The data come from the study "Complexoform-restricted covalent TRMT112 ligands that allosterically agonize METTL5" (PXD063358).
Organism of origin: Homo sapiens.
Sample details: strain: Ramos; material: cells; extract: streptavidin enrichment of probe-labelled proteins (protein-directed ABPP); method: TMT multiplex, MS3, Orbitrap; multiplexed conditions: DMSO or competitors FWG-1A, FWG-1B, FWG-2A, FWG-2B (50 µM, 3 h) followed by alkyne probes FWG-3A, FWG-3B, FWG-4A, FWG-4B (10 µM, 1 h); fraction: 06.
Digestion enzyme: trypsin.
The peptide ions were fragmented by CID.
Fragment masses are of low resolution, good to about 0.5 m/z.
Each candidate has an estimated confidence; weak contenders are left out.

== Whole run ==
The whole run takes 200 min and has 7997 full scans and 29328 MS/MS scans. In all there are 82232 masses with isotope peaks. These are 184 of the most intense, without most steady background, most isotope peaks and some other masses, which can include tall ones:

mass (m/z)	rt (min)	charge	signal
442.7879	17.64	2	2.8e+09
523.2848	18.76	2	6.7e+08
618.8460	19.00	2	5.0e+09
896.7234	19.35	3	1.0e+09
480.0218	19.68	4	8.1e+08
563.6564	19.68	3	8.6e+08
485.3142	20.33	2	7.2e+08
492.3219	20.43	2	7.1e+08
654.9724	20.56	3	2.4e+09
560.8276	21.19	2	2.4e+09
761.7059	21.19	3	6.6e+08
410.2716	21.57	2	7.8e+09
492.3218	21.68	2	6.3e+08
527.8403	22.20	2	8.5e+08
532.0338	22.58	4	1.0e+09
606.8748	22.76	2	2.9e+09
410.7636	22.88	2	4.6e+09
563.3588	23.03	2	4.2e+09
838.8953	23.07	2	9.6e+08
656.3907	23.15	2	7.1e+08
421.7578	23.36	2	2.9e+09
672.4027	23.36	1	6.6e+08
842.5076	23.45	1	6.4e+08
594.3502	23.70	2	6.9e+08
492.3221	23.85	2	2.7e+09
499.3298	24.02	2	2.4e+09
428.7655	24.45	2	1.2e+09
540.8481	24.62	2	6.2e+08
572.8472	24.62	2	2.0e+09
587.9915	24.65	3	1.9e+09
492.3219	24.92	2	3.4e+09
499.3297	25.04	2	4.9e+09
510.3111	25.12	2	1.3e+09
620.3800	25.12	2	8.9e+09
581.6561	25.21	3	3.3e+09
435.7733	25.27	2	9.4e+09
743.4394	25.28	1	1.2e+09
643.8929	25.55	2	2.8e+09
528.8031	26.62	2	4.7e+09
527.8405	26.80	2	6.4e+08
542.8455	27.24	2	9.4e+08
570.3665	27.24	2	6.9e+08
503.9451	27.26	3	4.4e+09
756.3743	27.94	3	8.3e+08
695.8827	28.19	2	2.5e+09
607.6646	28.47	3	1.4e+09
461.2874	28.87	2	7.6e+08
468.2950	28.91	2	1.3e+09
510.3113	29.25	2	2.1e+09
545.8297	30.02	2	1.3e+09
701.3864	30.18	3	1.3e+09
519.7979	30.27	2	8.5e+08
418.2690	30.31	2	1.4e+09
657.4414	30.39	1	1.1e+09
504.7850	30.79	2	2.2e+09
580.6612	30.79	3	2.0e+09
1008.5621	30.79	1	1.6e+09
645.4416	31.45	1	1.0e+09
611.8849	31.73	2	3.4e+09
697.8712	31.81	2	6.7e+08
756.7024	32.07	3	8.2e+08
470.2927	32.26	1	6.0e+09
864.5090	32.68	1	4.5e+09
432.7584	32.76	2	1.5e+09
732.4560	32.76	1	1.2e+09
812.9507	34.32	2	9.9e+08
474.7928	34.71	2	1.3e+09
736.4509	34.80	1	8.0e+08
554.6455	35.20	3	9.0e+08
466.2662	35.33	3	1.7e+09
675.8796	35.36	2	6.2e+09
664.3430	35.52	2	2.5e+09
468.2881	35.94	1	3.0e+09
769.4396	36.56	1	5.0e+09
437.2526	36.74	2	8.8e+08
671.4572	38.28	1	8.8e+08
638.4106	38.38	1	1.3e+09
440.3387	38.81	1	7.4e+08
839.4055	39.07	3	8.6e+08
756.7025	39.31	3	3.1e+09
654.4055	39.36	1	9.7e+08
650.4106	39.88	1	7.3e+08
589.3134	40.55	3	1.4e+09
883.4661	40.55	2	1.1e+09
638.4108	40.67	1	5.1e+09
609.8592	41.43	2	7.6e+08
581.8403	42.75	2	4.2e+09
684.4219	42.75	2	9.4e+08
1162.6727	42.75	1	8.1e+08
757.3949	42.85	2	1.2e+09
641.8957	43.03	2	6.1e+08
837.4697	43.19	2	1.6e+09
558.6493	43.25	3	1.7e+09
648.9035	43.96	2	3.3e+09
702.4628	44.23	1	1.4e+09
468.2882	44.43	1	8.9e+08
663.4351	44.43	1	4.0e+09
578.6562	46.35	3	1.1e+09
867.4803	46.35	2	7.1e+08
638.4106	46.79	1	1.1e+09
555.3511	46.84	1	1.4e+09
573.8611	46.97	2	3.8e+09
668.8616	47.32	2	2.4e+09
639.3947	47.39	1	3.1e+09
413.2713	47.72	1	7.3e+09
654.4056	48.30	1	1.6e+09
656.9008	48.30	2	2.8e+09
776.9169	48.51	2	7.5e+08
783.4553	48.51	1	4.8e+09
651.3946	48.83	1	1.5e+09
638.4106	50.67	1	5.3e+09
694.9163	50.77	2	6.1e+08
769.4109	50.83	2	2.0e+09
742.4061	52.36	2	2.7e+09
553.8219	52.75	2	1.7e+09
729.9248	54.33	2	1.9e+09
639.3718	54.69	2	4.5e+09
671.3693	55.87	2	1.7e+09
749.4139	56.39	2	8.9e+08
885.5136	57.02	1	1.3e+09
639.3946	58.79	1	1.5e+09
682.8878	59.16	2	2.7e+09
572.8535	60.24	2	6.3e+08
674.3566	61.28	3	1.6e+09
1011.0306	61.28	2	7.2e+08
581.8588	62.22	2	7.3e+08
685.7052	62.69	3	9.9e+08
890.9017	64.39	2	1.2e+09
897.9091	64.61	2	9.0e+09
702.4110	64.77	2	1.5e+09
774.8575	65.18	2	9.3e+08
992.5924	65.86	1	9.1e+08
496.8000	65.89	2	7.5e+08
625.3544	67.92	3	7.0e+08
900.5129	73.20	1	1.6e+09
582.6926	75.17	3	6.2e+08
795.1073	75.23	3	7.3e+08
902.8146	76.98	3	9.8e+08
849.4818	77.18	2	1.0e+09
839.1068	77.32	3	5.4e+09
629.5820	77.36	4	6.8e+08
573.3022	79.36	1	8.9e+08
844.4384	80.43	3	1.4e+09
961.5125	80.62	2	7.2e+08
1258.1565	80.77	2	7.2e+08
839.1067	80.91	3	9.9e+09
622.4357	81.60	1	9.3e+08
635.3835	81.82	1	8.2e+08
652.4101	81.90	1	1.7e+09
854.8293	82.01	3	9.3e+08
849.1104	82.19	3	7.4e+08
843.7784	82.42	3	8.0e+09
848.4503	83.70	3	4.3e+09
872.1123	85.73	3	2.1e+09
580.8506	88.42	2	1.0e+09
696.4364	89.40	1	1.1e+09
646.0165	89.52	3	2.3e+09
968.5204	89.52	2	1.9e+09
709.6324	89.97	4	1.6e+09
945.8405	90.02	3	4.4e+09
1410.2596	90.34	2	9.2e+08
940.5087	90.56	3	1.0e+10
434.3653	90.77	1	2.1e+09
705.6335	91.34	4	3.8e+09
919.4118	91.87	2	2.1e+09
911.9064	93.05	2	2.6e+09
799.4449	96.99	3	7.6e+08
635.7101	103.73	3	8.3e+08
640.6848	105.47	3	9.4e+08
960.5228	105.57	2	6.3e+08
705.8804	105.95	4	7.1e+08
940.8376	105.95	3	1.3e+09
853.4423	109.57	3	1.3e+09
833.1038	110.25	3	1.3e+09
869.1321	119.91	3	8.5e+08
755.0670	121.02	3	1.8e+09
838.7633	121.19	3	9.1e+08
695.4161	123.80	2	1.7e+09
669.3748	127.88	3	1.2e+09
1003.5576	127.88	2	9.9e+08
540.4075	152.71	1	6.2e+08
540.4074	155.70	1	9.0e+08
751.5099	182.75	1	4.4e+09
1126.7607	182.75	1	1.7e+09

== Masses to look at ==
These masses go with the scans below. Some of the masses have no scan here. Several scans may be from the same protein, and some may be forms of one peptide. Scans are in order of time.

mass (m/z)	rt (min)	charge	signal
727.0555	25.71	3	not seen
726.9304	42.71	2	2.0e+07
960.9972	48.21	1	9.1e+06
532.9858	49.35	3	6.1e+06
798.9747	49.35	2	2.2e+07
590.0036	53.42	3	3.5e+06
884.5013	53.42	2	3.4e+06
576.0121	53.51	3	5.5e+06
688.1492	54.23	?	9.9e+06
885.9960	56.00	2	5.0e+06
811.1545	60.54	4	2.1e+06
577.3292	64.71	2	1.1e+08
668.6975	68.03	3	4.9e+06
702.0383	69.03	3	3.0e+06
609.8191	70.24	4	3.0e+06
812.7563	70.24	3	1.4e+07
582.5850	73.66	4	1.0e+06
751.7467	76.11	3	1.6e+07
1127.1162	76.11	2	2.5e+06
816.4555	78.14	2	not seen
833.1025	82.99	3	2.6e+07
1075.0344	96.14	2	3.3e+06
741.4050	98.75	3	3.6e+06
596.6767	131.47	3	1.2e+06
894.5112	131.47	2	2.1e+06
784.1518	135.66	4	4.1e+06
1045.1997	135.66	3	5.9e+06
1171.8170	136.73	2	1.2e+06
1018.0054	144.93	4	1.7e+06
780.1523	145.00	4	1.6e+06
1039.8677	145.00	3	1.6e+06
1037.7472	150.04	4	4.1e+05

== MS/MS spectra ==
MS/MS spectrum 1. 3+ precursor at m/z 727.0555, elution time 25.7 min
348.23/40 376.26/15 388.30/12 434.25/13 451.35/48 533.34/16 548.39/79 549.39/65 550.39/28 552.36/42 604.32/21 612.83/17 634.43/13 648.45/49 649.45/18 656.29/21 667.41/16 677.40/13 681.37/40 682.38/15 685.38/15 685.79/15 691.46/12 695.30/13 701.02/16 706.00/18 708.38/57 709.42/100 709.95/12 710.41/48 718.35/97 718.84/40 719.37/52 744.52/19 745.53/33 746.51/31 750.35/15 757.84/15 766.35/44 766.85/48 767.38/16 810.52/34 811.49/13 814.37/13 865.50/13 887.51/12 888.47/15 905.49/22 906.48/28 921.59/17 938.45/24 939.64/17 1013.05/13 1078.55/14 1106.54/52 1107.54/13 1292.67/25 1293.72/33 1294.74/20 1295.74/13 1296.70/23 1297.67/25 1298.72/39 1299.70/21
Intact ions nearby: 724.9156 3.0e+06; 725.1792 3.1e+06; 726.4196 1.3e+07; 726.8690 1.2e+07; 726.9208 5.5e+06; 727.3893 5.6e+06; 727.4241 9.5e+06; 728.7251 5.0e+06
Matched peaks:
  451.35 y1 +K[TMTpro]
  552.36 y2 +T
  681.37 y3 +E
  810.52 y4 +E
  938.45 y5 +Q
  718.35 y9²⁺
  766.85 y10²⁺ +P
  648.45 b3 +NTK[TMTpro]
  745.53 b4 +P
  685.38 b9²⁺
  814.37 b11²⁺ +EE
  649.45 b3 iso1
  682.38 y3 iso1
  811.49 y4 iso1
  939.64 y5 iso1
Match: NTK[TMTpro]PM[Oxidation]TTFQEETK[TMTpro]
Confidence: 0.99

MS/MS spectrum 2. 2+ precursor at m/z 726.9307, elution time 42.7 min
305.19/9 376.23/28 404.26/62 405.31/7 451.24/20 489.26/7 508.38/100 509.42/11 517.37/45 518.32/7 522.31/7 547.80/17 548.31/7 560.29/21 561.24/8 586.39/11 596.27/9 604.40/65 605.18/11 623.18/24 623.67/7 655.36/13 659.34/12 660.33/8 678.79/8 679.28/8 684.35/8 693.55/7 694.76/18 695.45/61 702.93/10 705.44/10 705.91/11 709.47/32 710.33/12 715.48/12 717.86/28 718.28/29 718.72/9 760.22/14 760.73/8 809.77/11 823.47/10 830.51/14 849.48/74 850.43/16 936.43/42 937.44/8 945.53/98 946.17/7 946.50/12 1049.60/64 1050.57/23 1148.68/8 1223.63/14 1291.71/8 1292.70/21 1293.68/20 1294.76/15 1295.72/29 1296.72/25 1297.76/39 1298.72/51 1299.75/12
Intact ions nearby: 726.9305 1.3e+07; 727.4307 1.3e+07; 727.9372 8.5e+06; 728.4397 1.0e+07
Matched peaks:
  451.24 y1 +K[TMTpro]
  508.38 y2 +G
  849.48 y5 +PED
  936.43 y6 +S
  1049.60 y7 +L
  404.26 b1 +[TMTpro]-V
  517.37 b2 +L
  604.40 b3 +S
  830.51 b5 +PE
  945.53 b6 +D
  586.39 b3-H2O
  684.35 b4-NH3
  376.23 a1
  489.26 a2
  717.86 p-H2O²⁺
  405.31 b1 iso1
  509.42 y2 iso1
  518.32 b2 iso1
  850.43 y5 iso1
  937.44 y6 iso1
  1050.57 y7 iso1
Match: [TMTpro]-VLSPEDGK[TMTpro]
Confidence: 0.99

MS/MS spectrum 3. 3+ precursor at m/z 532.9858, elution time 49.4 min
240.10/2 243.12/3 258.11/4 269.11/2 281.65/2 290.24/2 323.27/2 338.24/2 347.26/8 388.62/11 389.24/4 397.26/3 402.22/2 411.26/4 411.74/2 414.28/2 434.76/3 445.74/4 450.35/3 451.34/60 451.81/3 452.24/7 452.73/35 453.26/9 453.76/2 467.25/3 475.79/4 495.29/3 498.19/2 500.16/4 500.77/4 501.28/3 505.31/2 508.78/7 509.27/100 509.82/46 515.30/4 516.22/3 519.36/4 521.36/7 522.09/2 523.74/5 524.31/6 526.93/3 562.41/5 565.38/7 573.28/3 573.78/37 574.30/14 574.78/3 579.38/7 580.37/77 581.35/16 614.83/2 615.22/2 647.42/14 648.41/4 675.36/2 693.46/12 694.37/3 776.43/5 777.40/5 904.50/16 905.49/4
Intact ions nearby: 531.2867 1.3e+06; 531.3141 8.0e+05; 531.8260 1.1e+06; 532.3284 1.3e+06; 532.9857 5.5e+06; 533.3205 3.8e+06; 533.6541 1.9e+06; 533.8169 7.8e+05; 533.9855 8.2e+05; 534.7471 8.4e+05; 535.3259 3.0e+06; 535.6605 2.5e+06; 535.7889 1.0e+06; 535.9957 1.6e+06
Matched peaks:
  451.34 y1 +K[TMTpro]
  580.37 y2 +E
  693.46 y3 +L
  411.26 y4²⁺ +Q
  475.79 y5²⁺ +E
  519.36 b2 +[TMTpro]-TL
  647.42 b3 +Q
  776.43 b4 +E
  388.62 b4²⁺
  904.50 b5 +Q
  452.73 b5²⁺
  509.27 b6²⁺ +L
  573.78 b7²⁺ +E
  562.41 y2-H2O
  581.35 y2 iso1
  648.41 b3 iso1
  694.37 y3 iso1
  905.49 b5 iso1
Match: [TMTpro]-TLQEQLEK[TMTpro]
Confidence: 0.99

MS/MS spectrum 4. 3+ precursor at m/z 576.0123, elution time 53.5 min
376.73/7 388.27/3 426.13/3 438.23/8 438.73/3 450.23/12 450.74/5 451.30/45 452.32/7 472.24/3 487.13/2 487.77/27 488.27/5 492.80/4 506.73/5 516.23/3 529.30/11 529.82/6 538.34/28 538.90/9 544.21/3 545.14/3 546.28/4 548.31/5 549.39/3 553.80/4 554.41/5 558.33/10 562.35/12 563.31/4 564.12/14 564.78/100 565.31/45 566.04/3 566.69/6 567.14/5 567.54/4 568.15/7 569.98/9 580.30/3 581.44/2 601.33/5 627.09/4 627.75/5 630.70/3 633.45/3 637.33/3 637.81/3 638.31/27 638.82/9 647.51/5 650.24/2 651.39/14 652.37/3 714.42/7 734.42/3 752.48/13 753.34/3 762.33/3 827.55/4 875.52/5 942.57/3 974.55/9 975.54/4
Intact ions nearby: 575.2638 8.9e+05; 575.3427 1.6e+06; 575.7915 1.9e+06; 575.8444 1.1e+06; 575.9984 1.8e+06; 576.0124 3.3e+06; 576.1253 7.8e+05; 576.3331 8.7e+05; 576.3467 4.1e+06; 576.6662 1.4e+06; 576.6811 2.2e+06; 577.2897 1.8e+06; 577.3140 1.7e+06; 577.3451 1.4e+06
Matched peaks:
  451.30 y1 +K[TMTpro]
  580.30 y2 +E
  651.39 y3 +A
  752.48 y4 +T
  762.33 b4
  875.52 b5 +L
  974.55 b6 +V
  487.77 b6²⁺
  538.34 b7²⁺ +T
  562.35 y2-H2O
  529.30 b7-H2O²⁺
  564.78 b8-H2O²⁺
  638.31 b9²⁺ or y9-H2O²⁺
  569.98 p-H2O³⁺
  452.32 y1 iso1
  652.37 y3 iso1
  753.34 y4 iso1
  975.54 b6 iso1
Match: [TMTpro]-QTEVLVTAEK[TMTpro]
Confidence: 0.99

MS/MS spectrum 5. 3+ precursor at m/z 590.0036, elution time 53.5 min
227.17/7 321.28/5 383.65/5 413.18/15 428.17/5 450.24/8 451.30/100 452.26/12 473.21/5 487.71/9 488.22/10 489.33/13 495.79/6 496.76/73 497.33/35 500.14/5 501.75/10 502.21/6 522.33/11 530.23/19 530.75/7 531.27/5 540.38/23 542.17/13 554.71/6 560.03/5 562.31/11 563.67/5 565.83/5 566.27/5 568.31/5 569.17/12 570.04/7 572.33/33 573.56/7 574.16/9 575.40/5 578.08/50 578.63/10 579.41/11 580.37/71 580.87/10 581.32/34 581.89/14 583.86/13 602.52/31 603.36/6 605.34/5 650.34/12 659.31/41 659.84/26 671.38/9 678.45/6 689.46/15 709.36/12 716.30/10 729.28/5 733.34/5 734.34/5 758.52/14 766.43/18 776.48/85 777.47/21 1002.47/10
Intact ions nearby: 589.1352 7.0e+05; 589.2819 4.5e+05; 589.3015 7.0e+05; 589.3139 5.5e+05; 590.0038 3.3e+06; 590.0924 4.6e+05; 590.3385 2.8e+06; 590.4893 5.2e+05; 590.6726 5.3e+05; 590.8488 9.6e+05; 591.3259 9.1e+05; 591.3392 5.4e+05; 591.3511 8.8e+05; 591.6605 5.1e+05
Matched peaks:
  451.30 y1 +K[TMTpro]
  580.37 y2 +E
  709.36 y3 +E
  766.43 y4 +G
  496.76 y6²⁺ +PE
  540.38 y7²⁺ +S
  583.86 y8²⁺ +S
  489.33 b2 +[TMTpro]-AL
  602.52 b3 +L
  689.46 b4 +S
  776.48 b5 +S
  1002.47 b7 +PE
  501.75 b7²⁺
  530.23 b8²⁺ +G
  659.31 b10²⁺ +EE
  562.31 y2-H2O
  671.38 b4-H2O
  758.52 b5-H2O
  650.34 b10-H2O²⁺
  452.26 y1 iso1
  603.36 b3 iso1
  777.47 b5 iso1
Match: [TMTpro]-ALLSSPEGEEK[TMTpro]
Confidence: 0.99

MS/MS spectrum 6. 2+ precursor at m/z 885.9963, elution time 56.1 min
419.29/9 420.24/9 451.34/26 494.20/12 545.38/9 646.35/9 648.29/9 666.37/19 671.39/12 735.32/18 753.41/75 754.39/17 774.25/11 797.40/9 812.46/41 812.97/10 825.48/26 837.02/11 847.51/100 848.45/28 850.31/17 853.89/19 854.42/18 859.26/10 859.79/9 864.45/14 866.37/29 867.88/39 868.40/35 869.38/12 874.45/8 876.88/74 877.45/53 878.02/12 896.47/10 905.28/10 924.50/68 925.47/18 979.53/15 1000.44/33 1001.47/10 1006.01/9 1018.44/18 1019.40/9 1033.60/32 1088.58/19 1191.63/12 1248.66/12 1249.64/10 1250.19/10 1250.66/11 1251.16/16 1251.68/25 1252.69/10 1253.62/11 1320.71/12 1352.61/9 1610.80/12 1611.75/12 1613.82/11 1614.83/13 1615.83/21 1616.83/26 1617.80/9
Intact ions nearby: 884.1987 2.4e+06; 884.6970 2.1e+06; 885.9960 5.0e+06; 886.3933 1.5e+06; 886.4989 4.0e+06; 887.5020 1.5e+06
Matched peaks:
  451.34 y1 +K[TMTpro]
  847.51 y5
  825.48 b4
  924.50 b5 +V
  1191.63 b8 +PGI
  1320.71 b9 +E
  797.40 a4
  876.88 p-H2O²⁺
  848.45 y5 iso1
  925.47 b5 iso1
Match: [TMTpro]-DYQNVPGIEK[TMTpro]
Confidence: 0.98

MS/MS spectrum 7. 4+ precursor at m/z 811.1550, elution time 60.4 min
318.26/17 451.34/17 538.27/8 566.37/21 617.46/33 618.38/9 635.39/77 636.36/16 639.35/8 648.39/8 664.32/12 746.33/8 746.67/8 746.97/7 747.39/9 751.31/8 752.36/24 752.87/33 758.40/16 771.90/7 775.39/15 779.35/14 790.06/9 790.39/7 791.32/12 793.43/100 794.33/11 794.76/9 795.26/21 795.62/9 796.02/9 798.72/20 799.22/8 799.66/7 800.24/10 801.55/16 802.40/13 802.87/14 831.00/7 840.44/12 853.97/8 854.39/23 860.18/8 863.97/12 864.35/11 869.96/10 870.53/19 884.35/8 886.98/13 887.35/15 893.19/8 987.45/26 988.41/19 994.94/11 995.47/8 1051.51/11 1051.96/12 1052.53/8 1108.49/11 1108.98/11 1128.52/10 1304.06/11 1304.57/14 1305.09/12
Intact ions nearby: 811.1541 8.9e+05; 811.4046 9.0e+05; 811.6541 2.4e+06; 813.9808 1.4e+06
Matched peaks:
  451.34 y1 +K[TMTpro]
  538.27 y2 +S
  635.39 y3 +P
  318.26 y3²⁺
  1128.52 y14²⁺
  752.87 y14³⁺
  801.55 y15³⁺ +M[Oxidation]
  840.44 b4
  987.45 b5 +M[Oxidation]
  994.94 b11²⁺
  1051.96 b12²⁺ +L
  1108.49 b13²⁺ +N
  1304.57 b16²⁺ +DM[Oxidation]E
  617.46 y3-H2O
  747.39 y4-NH3
  618.38 y3-H2O iso1
  636.36 y3 iso1
  988.41 b5 iso1
Match: [TMTpro]-C[Carbamidomethyl]VFEM[Oxidation]PNENDK[TMTpro]LNDM[Oxidation]EPSK[TMTpro]
Confidence: 0.99

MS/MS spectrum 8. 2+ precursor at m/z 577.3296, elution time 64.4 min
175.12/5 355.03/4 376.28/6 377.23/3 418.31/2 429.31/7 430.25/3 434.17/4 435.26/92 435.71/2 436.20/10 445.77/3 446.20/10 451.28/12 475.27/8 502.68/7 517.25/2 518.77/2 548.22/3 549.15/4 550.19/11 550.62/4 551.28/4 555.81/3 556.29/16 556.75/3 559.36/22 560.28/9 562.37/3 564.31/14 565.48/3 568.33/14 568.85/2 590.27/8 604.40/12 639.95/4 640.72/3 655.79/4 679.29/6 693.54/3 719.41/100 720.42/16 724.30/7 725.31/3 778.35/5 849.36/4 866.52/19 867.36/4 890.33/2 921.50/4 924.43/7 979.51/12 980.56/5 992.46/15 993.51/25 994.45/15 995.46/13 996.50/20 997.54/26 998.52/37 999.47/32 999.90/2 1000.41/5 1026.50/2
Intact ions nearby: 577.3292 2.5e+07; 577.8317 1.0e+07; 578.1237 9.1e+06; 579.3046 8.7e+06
Matched peaks:
  175.12 y1 +R
  435.26 y3 +FL
  550.19 y4 +D
  679.29 y5 +E
  778.35 y6 +V
  376.28 b1 +[TMTpro]-A
  475.27 b2 +V
  604.40 b3 +E
  719.41 b4 +D
  866.52 b5 +F
  979.51 b6 +L
  418.31 y3-NH3
  568.33 p-H2O²⁺
  720.42 b4 iso1
  867.36 b5 iso1
  980.56 b6 iso1
Match: [TMTpro]-AVEDFLR
Confidence: 0.99

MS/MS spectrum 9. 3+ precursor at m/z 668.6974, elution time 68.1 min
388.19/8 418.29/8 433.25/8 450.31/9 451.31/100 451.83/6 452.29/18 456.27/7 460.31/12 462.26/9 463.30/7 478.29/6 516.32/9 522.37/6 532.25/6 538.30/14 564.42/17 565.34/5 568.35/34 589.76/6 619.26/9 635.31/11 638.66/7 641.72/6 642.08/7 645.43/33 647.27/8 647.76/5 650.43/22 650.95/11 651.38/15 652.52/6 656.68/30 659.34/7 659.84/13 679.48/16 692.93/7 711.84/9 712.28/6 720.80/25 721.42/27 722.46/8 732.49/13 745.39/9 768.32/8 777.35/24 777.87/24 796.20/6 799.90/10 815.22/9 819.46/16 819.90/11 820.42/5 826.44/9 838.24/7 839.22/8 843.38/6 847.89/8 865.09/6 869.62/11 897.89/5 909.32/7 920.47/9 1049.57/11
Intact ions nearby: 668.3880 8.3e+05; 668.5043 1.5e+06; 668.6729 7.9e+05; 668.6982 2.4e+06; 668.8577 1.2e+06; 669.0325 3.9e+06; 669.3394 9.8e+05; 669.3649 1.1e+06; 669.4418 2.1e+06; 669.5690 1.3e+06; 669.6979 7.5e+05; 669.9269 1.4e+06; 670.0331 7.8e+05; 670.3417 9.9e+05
Matched peaks:
  451.31 y1 +K[TMTpro]
  564.42 y2 +L
  679.48 y3 +D
  826.44 y4 +M[Oxidation]
  478.29 y5²⁺ +E
  418.29 b1 +[TMTpro]-L
  532.25 b3 +GG
  645.43 b4 +I
  732.49 b5 +S
  819.46 b6 +S
  920.47 b7 +T
  1049.57 b8 +E
  720.80 b11²⁺ +EM[Oxidation]D
  777.87 b12²⁺ +L
  451.83 b7-H2O²⁺
  516.32 b8-H2O²⁺
  711.84 b11-H2O²⁺
  565.34 y2 iso1
Match: [TMTpro]-LGGISSTEEM[Oxidation]DLK[TMTpro]
Confidence: 0.99

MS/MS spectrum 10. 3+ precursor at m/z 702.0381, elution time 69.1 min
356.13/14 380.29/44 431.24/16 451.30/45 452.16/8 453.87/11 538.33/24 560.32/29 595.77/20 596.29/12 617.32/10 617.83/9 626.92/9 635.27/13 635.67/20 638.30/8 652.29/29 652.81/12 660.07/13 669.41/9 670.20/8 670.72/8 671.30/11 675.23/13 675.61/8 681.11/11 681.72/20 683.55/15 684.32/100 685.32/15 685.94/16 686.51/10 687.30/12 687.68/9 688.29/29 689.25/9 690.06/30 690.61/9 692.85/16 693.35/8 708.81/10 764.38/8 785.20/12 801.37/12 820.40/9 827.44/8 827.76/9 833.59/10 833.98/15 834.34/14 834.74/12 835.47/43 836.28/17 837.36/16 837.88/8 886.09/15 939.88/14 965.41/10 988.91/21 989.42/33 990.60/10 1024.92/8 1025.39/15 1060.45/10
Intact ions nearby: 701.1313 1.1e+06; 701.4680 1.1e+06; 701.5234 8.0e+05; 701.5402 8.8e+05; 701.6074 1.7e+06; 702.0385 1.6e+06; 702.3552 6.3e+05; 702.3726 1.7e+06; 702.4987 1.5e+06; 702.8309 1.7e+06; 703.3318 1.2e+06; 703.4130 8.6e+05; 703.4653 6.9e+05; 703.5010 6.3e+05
Matched peaks:
  431.24 y3 +QQR
  560.32 y4 +E
  688.29 y5 +Q
  801.37 y6 +L
  635.67 y10²⁺
  617.32 b3 +[TMTpro]-LQA
  764.38 b4 +M[Oxidation]
  835.47 b5 +A
  595.77 b8²⁺ +PEE
  652.29 b9²⁺ +I
  708.81 b10²⁺ +L
  965.41 b14²⁺
  671.30 y5-NH3 or y11²⁺
  689.25 y5 iso1
  836.28 b5 iso1
Match: [TMTpro]-LQAM[Oxidation]APEEILQEQQR
Confidence: 0.99

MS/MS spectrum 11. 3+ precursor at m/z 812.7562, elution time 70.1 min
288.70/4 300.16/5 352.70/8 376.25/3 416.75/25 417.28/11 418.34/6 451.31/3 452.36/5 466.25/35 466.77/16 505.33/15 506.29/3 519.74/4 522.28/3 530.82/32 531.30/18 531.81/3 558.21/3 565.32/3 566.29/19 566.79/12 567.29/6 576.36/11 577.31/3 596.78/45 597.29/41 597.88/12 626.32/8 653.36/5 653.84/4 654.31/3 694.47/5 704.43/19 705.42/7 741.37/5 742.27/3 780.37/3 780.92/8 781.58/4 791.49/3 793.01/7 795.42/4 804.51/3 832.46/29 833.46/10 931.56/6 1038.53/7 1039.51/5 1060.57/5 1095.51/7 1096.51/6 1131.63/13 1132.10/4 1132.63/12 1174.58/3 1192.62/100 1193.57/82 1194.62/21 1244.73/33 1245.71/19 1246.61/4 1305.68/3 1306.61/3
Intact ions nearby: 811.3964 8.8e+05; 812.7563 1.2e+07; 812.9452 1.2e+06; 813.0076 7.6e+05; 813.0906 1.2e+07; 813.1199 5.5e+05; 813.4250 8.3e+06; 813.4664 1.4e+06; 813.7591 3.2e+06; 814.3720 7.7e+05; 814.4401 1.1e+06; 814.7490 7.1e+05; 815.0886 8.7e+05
Matched peaks:
  626.32 y4
  741.37 y5 +D
  1038.53 y8 +PSL
  1095.51 y9 +G
  1192.62 y10 +P
  596.78 y10²⁺
  1305.68 y11 +L
  653.36 y11²⁺
  376.25 b1 +[TMTpro]-A
  505.33 b2 +E
  576.36 b3 +A
  704.43 b4 +Q
  352.70 b4²⁺
  832.46 b5 +Q
  416.75 b5²⁺
  931.56 b6 +V
  466.25 b6²⁺
  1060.57 b7 +E
  530.82 b7²⁺
  566.29 b8²⁺ +A
  1244.73 b9 +L
  1174.58 y10-H2O
  804.51 a5
  1131.63 b8 or b18²⁺
  506.29 b2 iso1
  577.31 b3 iso1
  705.42 b4 iso1
  742.27 y5 iso1
  833.46 b5 iso1
  1039.51 y8 iso1
  1096.51 y9 iso1
  1193.57 y10 iso1
  1245.71 b9 iso1
  1306.61 y11 iso1
Match: [TMTpro]-AEAQQVEALPGPSLDQWHR
Confidence: 0.99

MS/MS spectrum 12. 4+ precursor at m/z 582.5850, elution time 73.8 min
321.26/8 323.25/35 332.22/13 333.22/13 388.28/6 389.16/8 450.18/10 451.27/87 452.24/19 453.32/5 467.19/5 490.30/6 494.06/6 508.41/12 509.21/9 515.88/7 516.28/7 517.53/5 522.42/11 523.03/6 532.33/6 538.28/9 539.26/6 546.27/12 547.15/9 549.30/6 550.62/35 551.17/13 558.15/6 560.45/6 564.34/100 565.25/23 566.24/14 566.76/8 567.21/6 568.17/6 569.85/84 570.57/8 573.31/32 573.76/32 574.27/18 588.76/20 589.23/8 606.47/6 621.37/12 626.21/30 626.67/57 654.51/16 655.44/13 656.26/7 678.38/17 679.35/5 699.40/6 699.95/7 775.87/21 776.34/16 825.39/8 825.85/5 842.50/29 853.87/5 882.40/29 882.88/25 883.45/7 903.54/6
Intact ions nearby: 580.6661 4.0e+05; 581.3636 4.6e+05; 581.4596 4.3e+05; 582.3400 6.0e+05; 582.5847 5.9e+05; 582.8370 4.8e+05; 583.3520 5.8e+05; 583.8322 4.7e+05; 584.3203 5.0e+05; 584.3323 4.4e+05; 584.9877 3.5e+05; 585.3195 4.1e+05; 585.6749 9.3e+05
Matched peaks:
  451.27 y1 +K[TMTpro]
  564.34 y2 +L
  621.37 y3 +G
  678.38 y4 +G
  549.30 b2 +[TMTpro]-ED
  569.85 b9²⁺
  775.87 b13²⁺
  825.39 b14²⁺ +V
  853.87 b15²⁺ +G
  882.40 b16²⁺ +G
  546.27 y2-H2O
  776.34 b5 or y13²⁺
  452.24 y1 iso1
  565.25 y2 iso1
  679.35 y4 iso1
Match: [TMTpro]-EDVAGHPGAEVALVGGLK[TMTpro]
Confidence: 0.99

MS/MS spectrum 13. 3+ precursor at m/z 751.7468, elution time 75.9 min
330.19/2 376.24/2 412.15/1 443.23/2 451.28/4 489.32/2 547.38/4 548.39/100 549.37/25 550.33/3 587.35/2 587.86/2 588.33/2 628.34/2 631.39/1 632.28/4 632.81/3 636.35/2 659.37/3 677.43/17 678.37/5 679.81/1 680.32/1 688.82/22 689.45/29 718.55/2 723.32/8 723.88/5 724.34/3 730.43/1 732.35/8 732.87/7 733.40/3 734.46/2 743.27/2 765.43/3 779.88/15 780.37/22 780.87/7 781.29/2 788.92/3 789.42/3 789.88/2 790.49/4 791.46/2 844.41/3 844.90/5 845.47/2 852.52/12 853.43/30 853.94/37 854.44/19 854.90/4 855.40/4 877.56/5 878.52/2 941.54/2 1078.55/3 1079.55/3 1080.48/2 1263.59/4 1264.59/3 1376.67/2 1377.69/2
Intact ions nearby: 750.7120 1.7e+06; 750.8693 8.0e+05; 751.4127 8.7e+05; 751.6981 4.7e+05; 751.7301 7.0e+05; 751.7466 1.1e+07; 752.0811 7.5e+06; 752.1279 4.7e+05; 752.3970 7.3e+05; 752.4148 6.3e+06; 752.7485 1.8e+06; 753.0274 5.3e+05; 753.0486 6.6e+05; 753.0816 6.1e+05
Matched peaks:
  451.28 y1 +K[TMTpro]
  548.39 y2 +P
  677.43 y3 +E
  790.49 y4 +L
  877.56 y5 +S
  376.24 b1 +[TMTpro]-A
  489.32 b2 +L
  636.35 b3 +M[Oxidation]
  765.43 b4 +E
  852.52 b5 +S
  1078.55 b7 +PE
  1263.59 b9 +GQ
  632.28 b9²⁺
  688.82 b10²⁺ +L
  732.35 b11²⁺ +S
  788.92 b12²⁺ +L
  853.43 b13²⁺ +E
  659.37 y3-H2O
  723.32 b11-H2O²⁺
  779.88 b12-H2O²⁺
  844.41 b13-H2O²⁺
  549.37 y2 iso1
  678.37 y3 iso1
  791.46 y4 iso1
  878.52 y5 iso1
  1079.55 b7 iso1
  1264.59 b9 iso1
Match: [TMTpro]-ALM[Oxidation]ESPEGQLSLEPK[TMTpro]
Confidence: 0.99

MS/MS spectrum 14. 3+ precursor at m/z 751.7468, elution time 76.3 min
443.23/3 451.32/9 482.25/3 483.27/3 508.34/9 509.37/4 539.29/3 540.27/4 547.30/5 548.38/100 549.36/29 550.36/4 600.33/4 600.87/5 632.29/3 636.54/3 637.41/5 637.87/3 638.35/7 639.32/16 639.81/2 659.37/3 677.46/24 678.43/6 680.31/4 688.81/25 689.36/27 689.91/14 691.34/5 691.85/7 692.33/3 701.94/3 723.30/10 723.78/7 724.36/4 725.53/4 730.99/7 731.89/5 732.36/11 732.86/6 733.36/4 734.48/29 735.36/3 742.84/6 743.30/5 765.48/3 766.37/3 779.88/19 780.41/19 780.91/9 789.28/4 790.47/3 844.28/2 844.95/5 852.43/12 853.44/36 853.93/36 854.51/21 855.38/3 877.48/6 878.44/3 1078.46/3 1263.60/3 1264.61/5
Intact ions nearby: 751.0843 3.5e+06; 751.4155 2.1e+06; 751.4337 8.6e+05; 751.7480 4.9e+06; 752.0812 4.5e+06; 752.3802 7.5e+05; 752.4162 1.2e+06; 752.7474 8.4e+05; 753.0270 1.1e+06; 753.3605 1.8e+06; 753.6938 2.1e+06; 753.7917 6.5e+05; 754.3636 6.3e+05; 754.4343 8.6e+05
Same precursor as scan 13 and at about the same time. Shared peaks include that scan's b5, b7, b9, b11²⁺, y1, y2, y3 and y5.
Matched peaks:
  451.32 y1 +K[TMTpro]
  548.38 y2 +P
  677.46 y3 +E
  877.48 y5 +SL
  636.54 b3 +[TMTpro]-ALM[Oxidation]
  765.48 b4 +E
  852.43 b5 +S
  1078.46 b7 +PE
  1263.60 b9 +GQ
  689.36 b10²⁺ +L
  732.36 b11²⁺ +S
  853.93 b13²⁺ +LE
  659.37 y3-H2O
  723.30 b11-H2O²⁺
  779.88 b12-H2O²⁺
  549.36 y2 iso1
  678.43 y3 iso1
  878.44 y5 iso1
Match: [TMTpro]-ALM[Oxidation]ESPEGQLSLEPK[TMTpro]
Confidence: 0.99

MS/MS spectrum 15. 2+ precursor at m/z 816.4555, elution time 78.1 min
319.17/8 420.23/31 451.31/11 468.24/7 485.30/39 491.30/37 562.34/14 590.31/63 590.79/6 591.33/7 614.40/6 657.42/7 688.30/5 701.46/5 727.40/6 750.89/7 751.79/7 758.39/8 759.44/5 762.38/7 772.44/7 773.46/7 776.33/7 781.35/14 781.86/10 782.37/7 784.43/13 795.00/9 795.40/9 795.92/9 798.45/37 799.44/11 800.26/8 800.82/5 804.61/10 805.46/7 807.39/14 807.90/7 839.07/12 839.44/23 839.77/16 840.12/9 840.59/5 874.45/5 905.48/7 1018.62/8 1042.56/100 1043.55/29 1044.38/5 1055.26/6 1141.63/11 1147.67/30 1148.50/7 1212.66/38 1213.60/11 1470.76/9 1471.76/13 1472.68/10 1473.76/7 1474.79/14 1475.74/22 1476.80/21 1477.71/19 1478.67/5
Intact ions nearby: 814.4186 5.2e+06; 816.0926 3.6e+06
Matched peaks:
  485.30 y4
  614.40 y5 +E
  727.40 y6 +I
  874.45 y7 +F
  1042.56 y9 +PA
  1141.63 y10 +V
  1212.66 y11 +A
  420.23 b1 +[TMTpro]-D
  491.30 b2 +A
  590.31 b3 +V
  758.39 b5 +PA
  905.48 b6 +F
  1018.62 b7 +I
  1147.67 b8 +E
  468.24 y4-NH3
  562.34 a3
  807.39 p-H2O²⁺
  1043.55 y9 iso1
  1148.50 b8 iso1
  1213.60 y11 iso1
Match: [TMTpro]-DAVPAFIEPNVR
Confidence: 0.99

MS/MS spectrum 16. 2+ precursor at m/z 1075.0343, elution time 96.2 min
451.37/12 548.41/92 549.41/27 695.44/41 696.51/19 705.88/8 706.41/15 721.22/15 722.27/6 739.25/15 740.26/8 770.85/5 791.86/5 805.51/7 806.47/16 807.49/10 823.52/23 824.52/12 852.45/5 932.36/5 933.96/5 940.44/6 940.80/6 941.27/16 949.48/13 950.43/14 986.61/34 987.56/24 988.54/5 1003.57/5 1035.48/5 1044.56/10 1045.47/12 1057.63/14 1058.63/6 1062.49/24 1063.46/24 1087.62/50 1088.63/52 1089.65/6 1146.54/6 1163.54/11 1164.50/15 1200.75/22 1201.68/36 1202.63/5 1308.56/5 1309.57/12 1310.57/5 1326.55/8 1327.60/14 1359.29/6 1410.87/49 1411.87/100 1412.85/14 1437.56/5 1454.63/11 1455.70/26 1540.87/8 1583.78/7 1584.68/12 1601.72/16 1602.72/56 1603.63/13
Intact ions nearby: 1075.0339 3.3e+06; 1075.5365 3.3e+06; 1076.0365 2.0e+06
Matched peaks: no ion series assigned
Match: no reliable match

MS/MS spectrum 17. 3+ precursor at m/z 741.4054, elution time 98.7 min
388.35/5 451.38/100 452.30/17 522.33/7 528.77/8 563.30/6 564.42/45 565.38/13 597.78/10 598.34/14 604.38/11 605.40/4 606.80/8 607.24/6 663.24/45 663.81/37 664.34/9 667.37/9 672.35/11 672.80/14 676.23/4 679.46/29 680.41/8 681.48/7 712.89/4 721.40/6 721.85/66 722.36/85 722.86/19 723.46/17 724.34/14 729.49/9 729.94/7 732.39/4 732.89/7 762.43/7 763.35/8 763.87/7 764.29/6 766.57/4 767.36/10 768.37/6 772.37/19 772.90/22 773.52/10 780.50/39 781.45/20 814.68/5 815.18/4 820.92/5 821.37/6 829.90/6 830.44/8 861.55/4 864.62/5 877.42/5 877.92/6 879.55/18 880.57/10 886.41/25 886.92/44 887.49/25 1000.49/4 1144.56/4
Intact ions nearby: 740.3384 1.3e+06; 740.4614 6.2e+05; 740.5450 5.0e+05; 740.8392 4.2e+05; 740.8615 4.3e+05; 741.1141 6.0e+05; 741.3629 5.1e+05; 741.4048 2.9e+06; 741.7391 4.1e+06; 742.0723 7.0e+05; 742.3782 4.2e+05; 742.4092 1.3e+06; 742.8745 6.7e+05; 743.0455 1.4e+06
Matched peaks:
  451.38 y1 +K[TMTpro]
  564.42 y2 +L
  679.46 y3 +D
  780.50 y4 +T
  879.55 y5 +V
  604.38 b3 +[TMTpro]-DAI
  767.36 b4 +Y
  528.77 b7²⁺ +SDS
  672.80 b10²⁺ +SSL
  722.36 b11²⁺ +V
  772.37 b12²⁺ +T
  829.90 b13²⁺ +D
  886.92 b14²⁺ +L
  762.43 y4-H2O
  861.55 y5-H2O
  563.30 b8-H2O²⁺
  606.80 b9-H2O²⁺
  663.24 b10-H2O²⁺
  712.89 b11-H2O²⁺
  820.92 b13-H2O²⁺
  877.42 b14-H2O²⁺
  452.30 y1 iso1
  565.38 y2 iso1
  605.40 b3 iso1
  680.41 y3 iso1
  781.45 y4 iso1
  880.57 y5 iso1
Match: [TMTpro]-DAIYSDSSSLVTDLK[TMTpro]
Confidence: 0.99

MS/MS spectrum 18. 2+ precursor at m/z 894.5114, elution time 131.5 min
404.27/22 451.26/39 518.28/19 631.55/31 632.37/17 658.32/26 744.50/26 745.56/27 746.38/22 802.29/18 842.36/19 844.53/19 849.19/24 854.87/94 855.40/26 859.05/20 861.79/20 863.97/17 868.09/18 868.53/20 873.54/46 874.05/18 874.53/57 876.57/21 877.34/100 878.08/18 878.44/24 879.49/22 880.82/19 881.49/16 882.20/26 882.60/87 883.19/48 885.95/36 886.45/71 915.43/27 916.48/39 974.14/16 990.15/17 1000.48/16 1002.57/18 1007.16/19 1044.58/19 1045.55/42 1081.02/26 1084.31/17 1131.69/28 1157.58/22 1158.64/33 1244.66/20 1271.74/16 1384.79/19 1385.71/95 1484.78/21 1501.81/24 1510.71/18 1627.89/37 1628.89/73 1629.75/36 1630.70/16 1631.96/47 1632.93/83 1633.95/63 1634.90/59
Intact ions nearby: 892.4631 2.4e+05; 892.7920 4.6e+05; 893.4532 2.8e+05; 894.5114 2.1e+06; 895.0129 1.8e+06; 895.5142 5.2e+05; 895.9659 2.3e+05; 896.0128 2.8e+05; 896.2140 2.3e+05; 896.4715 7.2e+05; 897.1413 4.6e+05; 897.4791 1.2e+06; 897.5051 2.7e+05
Matched peaks:
  658.32 y5
  915.43 y7 +QE
  1044.58 y8 +E
  1157.58 y9 +L
  1384.79 y11 +NL
  404.27 b1 +[TMTpro]-V
  518.28 b2 +N
  631.55 b3 +L
  744.50 b4 +L
  873.54 b5 +E
  855.40 b5-H2O
  885.95 p-H2O²⁺
  886.45 p-NH3²⁺
  632.37 b3 iso1
Match: [TMTpro]-VNLLEQELQELR
Confidence: 0.90

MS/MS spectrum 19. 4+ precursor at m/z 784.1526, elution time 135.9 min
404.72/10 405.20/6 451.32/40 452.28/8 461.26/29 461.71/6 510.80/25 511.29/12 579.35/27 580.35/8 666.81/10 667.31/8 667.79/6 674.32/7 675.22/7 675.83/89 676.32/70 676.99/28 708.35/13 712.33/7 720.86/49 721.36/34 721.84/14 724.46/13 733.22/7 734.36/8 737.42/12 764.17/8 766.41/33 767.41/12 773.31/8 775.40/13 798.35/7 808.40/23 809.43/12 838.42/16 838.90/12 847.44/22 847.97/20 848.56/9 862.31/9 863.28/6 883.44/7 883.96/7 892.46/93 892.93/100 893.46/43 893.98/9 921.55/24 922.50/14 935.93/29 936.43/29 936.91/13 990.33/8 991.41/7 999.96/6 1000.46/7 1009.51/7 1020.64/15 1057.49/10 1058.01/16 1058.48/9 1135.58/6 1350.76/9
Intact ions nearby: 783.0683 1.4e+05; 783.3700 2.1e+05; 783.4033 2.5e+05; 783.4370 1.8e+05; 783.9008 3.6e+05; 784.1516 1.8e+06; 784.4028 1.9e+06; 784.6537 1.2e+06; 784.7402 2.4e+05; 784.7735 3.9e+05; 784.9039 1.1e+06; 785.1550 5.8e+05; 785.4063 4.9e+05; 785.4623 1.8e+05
Matched peaks:
  451.32 y1 +K[TMTpro]
  579.35 y2 +Q
  708.35 y3 +E
  720.86 y9²⁺
  892.93 y12²⁺ +PFV
  936.43 y13²⁺ +S
  1000.46 y14²⁺ +Q
  1057.49 y15²⁺ +D
  461.26 b2 +[TMTpro]-GV
  737.42 b4 +FE
  808.40 b5 +A
  404.72 b5²⁺
  921.55 b6 +I
  1020.64 b7 +V
  510.80 b7²⁺
  1135.58 b8 +D
  1350.76 b10 +QS
  675.83 b10²⁺
  724.46 b11²⁺ +P
  847.44 b13²⁺ +FV
  883.44 y12-H2O²⁺
  838.42 b13-H2O²⁺
  452.28 y1 iso1
  809.43 b5 iso1
  922.50 b6 iso1
Match: [TMTpro]-GVFEAIVDQSPFVPEETM[Oxidation]EEQK[TMTpro]
Confidence: 0.99

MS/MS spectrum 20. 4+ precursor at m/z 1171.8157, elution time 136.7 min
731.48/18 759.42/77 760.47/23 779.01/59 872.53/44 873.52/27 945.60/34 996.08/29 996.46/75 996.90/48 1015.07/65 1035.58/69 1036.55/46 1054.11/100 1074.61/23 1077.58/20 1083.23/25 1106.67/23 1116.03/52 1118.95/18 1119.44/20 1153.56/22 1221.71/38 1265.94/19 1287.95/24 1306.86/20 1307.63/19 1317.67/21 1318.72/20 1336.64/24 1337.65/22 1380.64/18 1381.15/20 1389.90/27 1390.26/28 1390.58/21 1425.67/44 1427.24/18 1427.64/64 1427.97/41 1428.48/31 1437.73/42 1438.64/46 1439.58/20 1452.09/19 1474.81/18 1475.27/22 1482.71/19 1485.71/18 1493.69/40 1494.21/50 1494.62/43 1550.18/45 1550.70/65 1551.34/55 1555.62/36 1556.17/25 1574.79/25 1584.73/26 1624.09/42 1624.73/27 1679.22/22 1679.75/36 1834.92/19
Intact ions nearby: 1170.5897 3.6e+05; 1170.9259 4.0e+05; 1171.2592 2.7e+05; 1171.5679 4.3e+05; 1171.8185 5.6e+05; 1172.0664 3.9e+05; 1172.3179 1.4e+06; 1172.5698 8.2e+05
Matched peaks:
  759.42 y7
  872.53 y8 +I
  1035.58 y9 +Y
  1221.71 y11 +GE
  1336.64 y12 +D
  1437.73 y13 +T
  1584.73 y14 +F
  1555.62 y27²⁺
  731.48 b4
  945.60 b6 +TL
  1074.61 b7 +E
  1317.67 b9 +QD
  1574.79 b12 +GTV
  1834.92 b14 +M[Oxidation]L
  1287.95 b20²⁺
  1380.64 b22²⁺ +GQ
  1494.21 b24²⁺ +NI
  1550.70 b25²⁺ +L
  1624.09 b26²⁺ +F
  760.47 y7 iso1
  873.52 y8 iso1
  1036.55 y9 iso1
  1318.72 b9 iso1
  1337.65 y12 iso1
  1438.64 y13 iso1
Match: [TMTpro]-ISPETLEQDGTVM[Oxidation]LPDC[Carbamidomethyl]HTEGQNILFTDGEYINQIAASR isolated at M+1
Confidence: 0.50
Could also be: [TMTpro]-ISPETLEQDGTVM[Oxidation]LPDC[Carbamidomethyl]HTEGQ[Deamidated]NILFTDGEYINQIAASR, probability 0.25; [TMTpro]-ISPETLEQDGTVM[Oxidation]LPDC[Carbamidomethyl]HTEGQN[Deamidated]ILFTDGEYINQIAASR, probability 0.10

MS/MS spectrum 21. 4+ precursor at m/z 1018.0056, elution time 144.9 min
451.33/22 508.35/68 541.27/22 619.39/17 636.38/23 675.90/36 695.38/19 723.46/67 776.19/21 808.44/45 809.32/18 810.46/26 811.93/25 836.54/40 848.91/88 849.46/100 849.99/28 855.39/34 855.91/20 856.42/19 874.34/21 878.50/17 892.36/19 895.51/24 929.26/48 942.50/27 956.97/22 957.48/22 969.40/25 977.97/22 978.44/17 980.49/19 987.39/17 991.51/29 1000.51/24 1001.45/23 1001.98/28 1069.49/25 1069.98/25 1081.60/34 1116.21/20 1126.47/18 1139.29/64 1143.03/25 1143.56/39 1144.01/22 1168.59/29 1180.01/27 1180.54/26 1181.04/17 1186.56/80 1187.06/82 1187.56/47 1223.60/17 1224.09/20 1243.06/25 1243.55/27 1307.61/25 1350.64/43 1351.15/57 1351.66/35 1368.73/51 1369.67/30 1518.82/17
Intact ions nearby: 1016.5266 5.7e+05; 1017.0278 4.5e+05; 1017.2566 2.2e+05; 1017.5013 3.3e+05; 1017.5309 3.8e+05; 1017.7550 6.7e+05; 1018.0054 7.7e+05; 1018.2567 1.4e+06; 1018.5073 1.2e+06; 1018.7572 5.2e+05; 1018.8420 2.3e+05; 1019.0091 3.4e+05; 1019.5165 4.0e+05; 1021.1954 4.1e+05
Matched peaks:
  451.33 y1 +K[TMTpro]
  508.35 y2 +G
  636.38 y3 +Q
  723.46 y4 +S
  836.54 y5 +L
  811.93 y12²⁺
  855.39 y13²⁺ +S
  1069.49 y17²⁺
  1143.56 y18²⁺ +F
  1187.06 y19²⁺ +S
  1243.55 y20²⁺ +L
  1351.15 y22²⁺ +SQ
  695.38 b3 +[TMTpro]-FQD
  808.44 b4 +L
  895.51 b5 +S
  1081.60 b7 +EG
  1168.59 b8 +S
  1368.73 b10 +SI
  1001.98 b16²⁺
  1180.01 b19²⁺ +EDI
  1224.09 b20²⁺ +S
  619.39 y3-NH3
  878.50 b5-NH3
  809.32 b4 iso1
  1369.67 b10 iso1
Match: [TMTpro]-FQDLSEGSSISQLSFAEDISADEDDQILSQGK[TMTpro] isolated at M+1
Confidence: 0.99

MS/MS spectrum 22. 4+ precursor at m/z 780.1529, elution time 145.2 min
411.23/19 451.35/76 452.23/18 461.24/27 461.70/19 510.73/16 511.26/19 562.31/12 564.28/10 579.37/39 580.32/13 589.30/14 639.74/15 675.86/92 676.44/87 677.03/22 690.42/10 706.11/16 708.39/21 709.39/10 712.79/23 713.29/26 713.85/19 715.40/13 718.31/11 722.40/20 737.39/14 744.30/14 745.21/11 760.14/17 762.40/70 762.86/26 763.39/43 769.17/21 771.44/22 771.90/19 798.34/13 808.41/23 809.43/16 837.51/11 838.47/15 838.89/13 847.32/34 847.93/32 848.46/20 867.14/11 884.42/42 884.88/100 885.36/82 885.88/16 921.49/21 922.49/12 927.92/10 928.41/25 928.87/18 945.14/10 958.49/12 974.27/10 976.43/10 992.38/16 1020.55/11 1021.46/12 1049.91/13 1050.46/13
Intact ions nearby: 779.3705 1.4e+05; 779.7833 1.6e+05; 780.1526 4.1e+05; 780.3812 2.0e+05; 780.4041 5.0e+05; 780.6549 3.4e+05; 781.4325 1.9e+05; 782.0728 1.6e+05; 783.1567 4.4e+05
Against scan 19, the neutral mass is about 16.00 Da lighter. Shared peaks include scan 19's b5, b6, b7, b10²⁺, b13²⁺, y1, y2 and y3. Shifted by that mass, divided by the ion's charge: scan 19's y12²⁺ to 884.88.
Matched peaks:
  451.35 y1 +K[TMTpro]
  579.37 y2 +Q
  708.39 y3 +E
  837.51 y4 +E
  762.40 y10²⁺
  884.88 y12²⁺ +PF
  927.92 y13²⁺ +S
  461.24 b2 +[TMTpro]-GV
  737.39 b4 +FE
  808.41 b5 +A
  921.49 b6 +I
  1020.55 b7 +V
  675.86 b10²⁺ +DQS
  847.32 b13²⁺ +PFV
  562.31 y2-NH3
  690.42 y3-H2O
  452.23 y1 iso1
  709.39 y3 iso1
  922.49 b6 iso1
Match: [TMTpro]-GVFEAIVDQSPFVPEETMEEQK[TMTpro]
Confidence: 0.99

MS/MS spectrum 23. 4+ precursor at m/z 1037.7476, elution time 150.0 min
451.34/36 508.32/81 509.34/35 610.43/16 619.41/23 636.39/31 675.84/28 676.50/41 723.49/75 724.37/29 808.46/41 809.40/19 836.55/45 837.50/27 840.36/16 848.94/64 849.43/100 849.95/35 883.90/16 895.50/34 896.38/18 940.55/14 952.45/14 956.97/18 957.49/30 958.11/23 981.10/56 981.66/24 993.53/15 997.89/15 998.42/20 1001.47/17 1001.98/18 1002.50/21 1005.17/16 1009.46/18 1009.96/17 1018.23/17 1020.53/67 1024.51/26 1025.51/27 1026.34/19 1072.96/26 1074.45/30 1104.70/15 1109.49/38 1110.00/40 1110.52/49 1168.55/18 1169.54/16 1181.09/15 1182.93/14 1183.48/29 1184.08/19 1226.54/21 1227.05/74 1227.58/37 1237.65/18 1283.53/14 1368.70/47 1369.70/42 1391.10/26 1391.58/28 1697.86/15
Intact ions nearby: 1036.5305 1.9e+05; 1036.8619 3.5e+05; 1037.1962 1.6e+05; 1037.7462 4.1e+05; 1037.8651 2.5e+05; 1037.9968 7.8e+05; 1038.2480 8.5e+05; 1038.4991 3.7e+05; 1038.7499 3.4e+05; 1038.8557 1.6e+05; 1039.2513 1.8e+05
Matched peaks:
  451.34 y1 +K[TMTpro]
  508.32 y2 +G
  636.39 y3 +Q
  723.49 y4 +S
  836.55 y5 +L
  1009.46 y15²⁺
  1074.45 y16²⁺ +E
  1110.00 y17²⁺ +A
  1183.48 y18²⁺ +F
  1227.05 y19²⁺ +S
  1283.53 y20²⁺ +L
  1391.10 y22²⁺ +SQ
  808.46 b4
  895.50 b5 +S
  1024.51 b6 +E
  1168.55 b8 +GS
  1368.70 b10 +SI
  1001.98 b16²⁺
  619.41 y3-NH3
  1237.65 b9-H2O
  509.34 y2 iso1
  724.37 y4 iso1
  809.40 b4 iso1
  837.50 y5 iso1
  896.38 b5 iso1
  1169.54 b8 iso1
  1369.70 b10 iso1
Match: [TMTpro]-FQDLSEGSSISQLSFAEDIS[Phospho]ADEDDQILSQGK[TMTpro]
Confidence: 0.80

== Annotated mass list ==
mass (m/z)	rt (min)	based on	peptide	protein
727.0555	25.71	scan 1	NTK[TMTpro]PM[Oxidation]TTFQEETK[TMTpro]	MTNAP1
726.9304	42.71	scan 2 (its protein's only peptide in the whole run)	[TMTpro]-VLSPEDGK[TMTpro]	NUS1 (rests on one peptide)
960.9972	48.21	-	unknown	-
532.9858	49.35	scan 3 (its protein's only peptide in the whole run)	[TMTpro]-TLQEQLEK[TMTpro]	PNN (rests on one peptide)
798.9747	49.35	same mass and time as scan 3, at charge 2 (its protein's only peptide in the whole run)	[TMTpro]-TLQEQLEK[TMTpro]	PNN (rests on one peptide)
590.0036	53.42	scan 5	[TMTpro]-ALLSSPEGEEK[TMTpro]	MYCBP2
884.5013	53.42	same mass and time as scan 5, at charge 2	[TMTpro]-ALLSSPEGEEK[TMTpro]	MYCBP2
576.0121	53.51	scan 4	[TMTpro]-QTEVLVTAEK[TMTpro]	ANGEL2
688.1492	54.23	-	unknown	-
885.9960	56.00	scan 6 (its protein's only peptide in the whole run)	[TMTpro]-DYQNVPGIEK[TMTpro]	MRPS15 (rests on one peptide)
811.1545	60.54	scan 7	[TMTpro]-C[Carbamidomethyl]VFEM[Oxidation]PNENDK[TMTpro]LNDM[Oxidation]EPSK[TMTpro]	VAPA
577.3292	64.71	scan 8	[TMTpro]-AVEDFLR	PITRM1
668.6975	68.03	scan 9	[TMTpro]-LGGISSTEEM[Oxidation]DLK[TMTpro]	RNF40
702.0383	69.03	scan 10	[TMTpro]-LQAM[Oxidation]APEEILQEQQR	RPAP1
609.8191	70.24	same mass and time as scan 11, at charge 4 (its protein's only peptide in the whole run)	[TMTpro]-AEAQQVEALPGPSLDQWHR	ARL6IP4 (rests on one peptide)
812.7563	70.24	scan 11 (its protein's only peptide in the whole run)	[TMTpro]-AEAQQVEALPGPSLDQWHR	ARL6IP4 (rests on one peptide)
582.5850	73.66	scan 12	[TMTpro]-EDVAGHPGAEVALVGGLK[TMTpro]	ANGEL2
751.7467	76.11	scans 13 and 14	[TMTpro]-ALM[Oxidation]ESPEGQLSLEPK[TMTpro]	MTNAP1
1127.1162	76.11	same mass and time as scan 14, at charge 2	[TMTpro]-ALM[Oxidation]ESPEGQLSLEPK[TMTpro]	MTNAP1
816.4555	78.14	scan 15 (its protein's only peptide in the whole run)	[TMTpro]-DAVPAFIEPNVR	SFXN4 (rests on one peptide)
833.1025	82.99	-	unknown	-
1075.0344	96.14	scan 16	unknown	-
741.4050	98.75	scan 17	[TMTpro]-DAIYSDSSSLVTDLK[TMTpro]	MYCBP2
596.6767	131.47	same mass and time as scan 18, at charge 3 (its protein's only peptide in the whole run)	[TMTpro]-VNLLEQELQELR	LZTS1 (rests on one peptide)
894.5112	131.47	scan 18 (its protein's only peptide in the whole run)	[TMTpro]-VNLLEQELQELR	LZTS1 (rests on one peptide)
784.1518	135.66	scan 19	[TMTpro]-GVFEAIVDQSPFVPEETM[Oxidation]EEQK[TMTpro]	RRP1B
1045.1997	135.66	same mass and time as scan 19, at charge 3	[TMTpro]-GVFEAIVDQSPFVPEETM[Oxidation]EEQK[TMTpro]	RRP1B
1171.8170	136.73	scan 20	[TMTpro]-ISPETLEQDGTVM[Oxidation]LPDC[Carbamidomethyl]HTEGQNILFTDGEYINQIAASR isolated at M+1 (modification uncertain)	MYCBP2
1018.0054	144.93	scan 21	[TMTpro]-FQDLSEGSSISQLSFAEDISADEDDQILSQGK[TMTpro] isolated at M+1	RRP1B
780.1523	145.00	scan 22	[TMTpro]-GVFEAIVDQSPFVPEETMEEQK[TMTpro]	RRP1B
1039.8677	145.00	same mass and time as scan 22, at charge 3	[TMTpro]-GVFEAIVDQSPFVPEETMEEQK[TMTpro]	RRP1B
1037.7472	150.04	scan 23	[TMTpro]-FQDLSEGSSISQLSFAEDIS[Phospho]ADEDDQILSQGK[TMTpro] (uncertain)	RRP1B, if the peptide is right

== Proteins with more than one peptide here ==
- Scans 1, 13 and 14: 2 peptides of Mitochondrial nucleoid-associated protein 1 (MTNAP1, Q9BSJ5). These scans cover residues 125-137 and 402-416 of its 609 residues.
- Scans 4 and 12: 2 peptides of Protein angel homolog 2 (ANGEL2, Q5VTE6). These scans cover residues 431-440 and 488-505 of its 544 residues.
- Scans 5, 17 and 20: 3 peptides of E3 ubiquitin-protein ligase MYCBP2 (MYCBP2, O75592). These scans cover residues 438-476, 665-679 and 3928-3938 of its 4678 residues.
- Scans 19, 21 and 22: 2 peptides of Ribosomal RNA processing protein 1 homolog B (RRP1B, Q14684). These scans cover residues 215-236 and 331-362 of its 758 residues. Scan 23 may belong here too.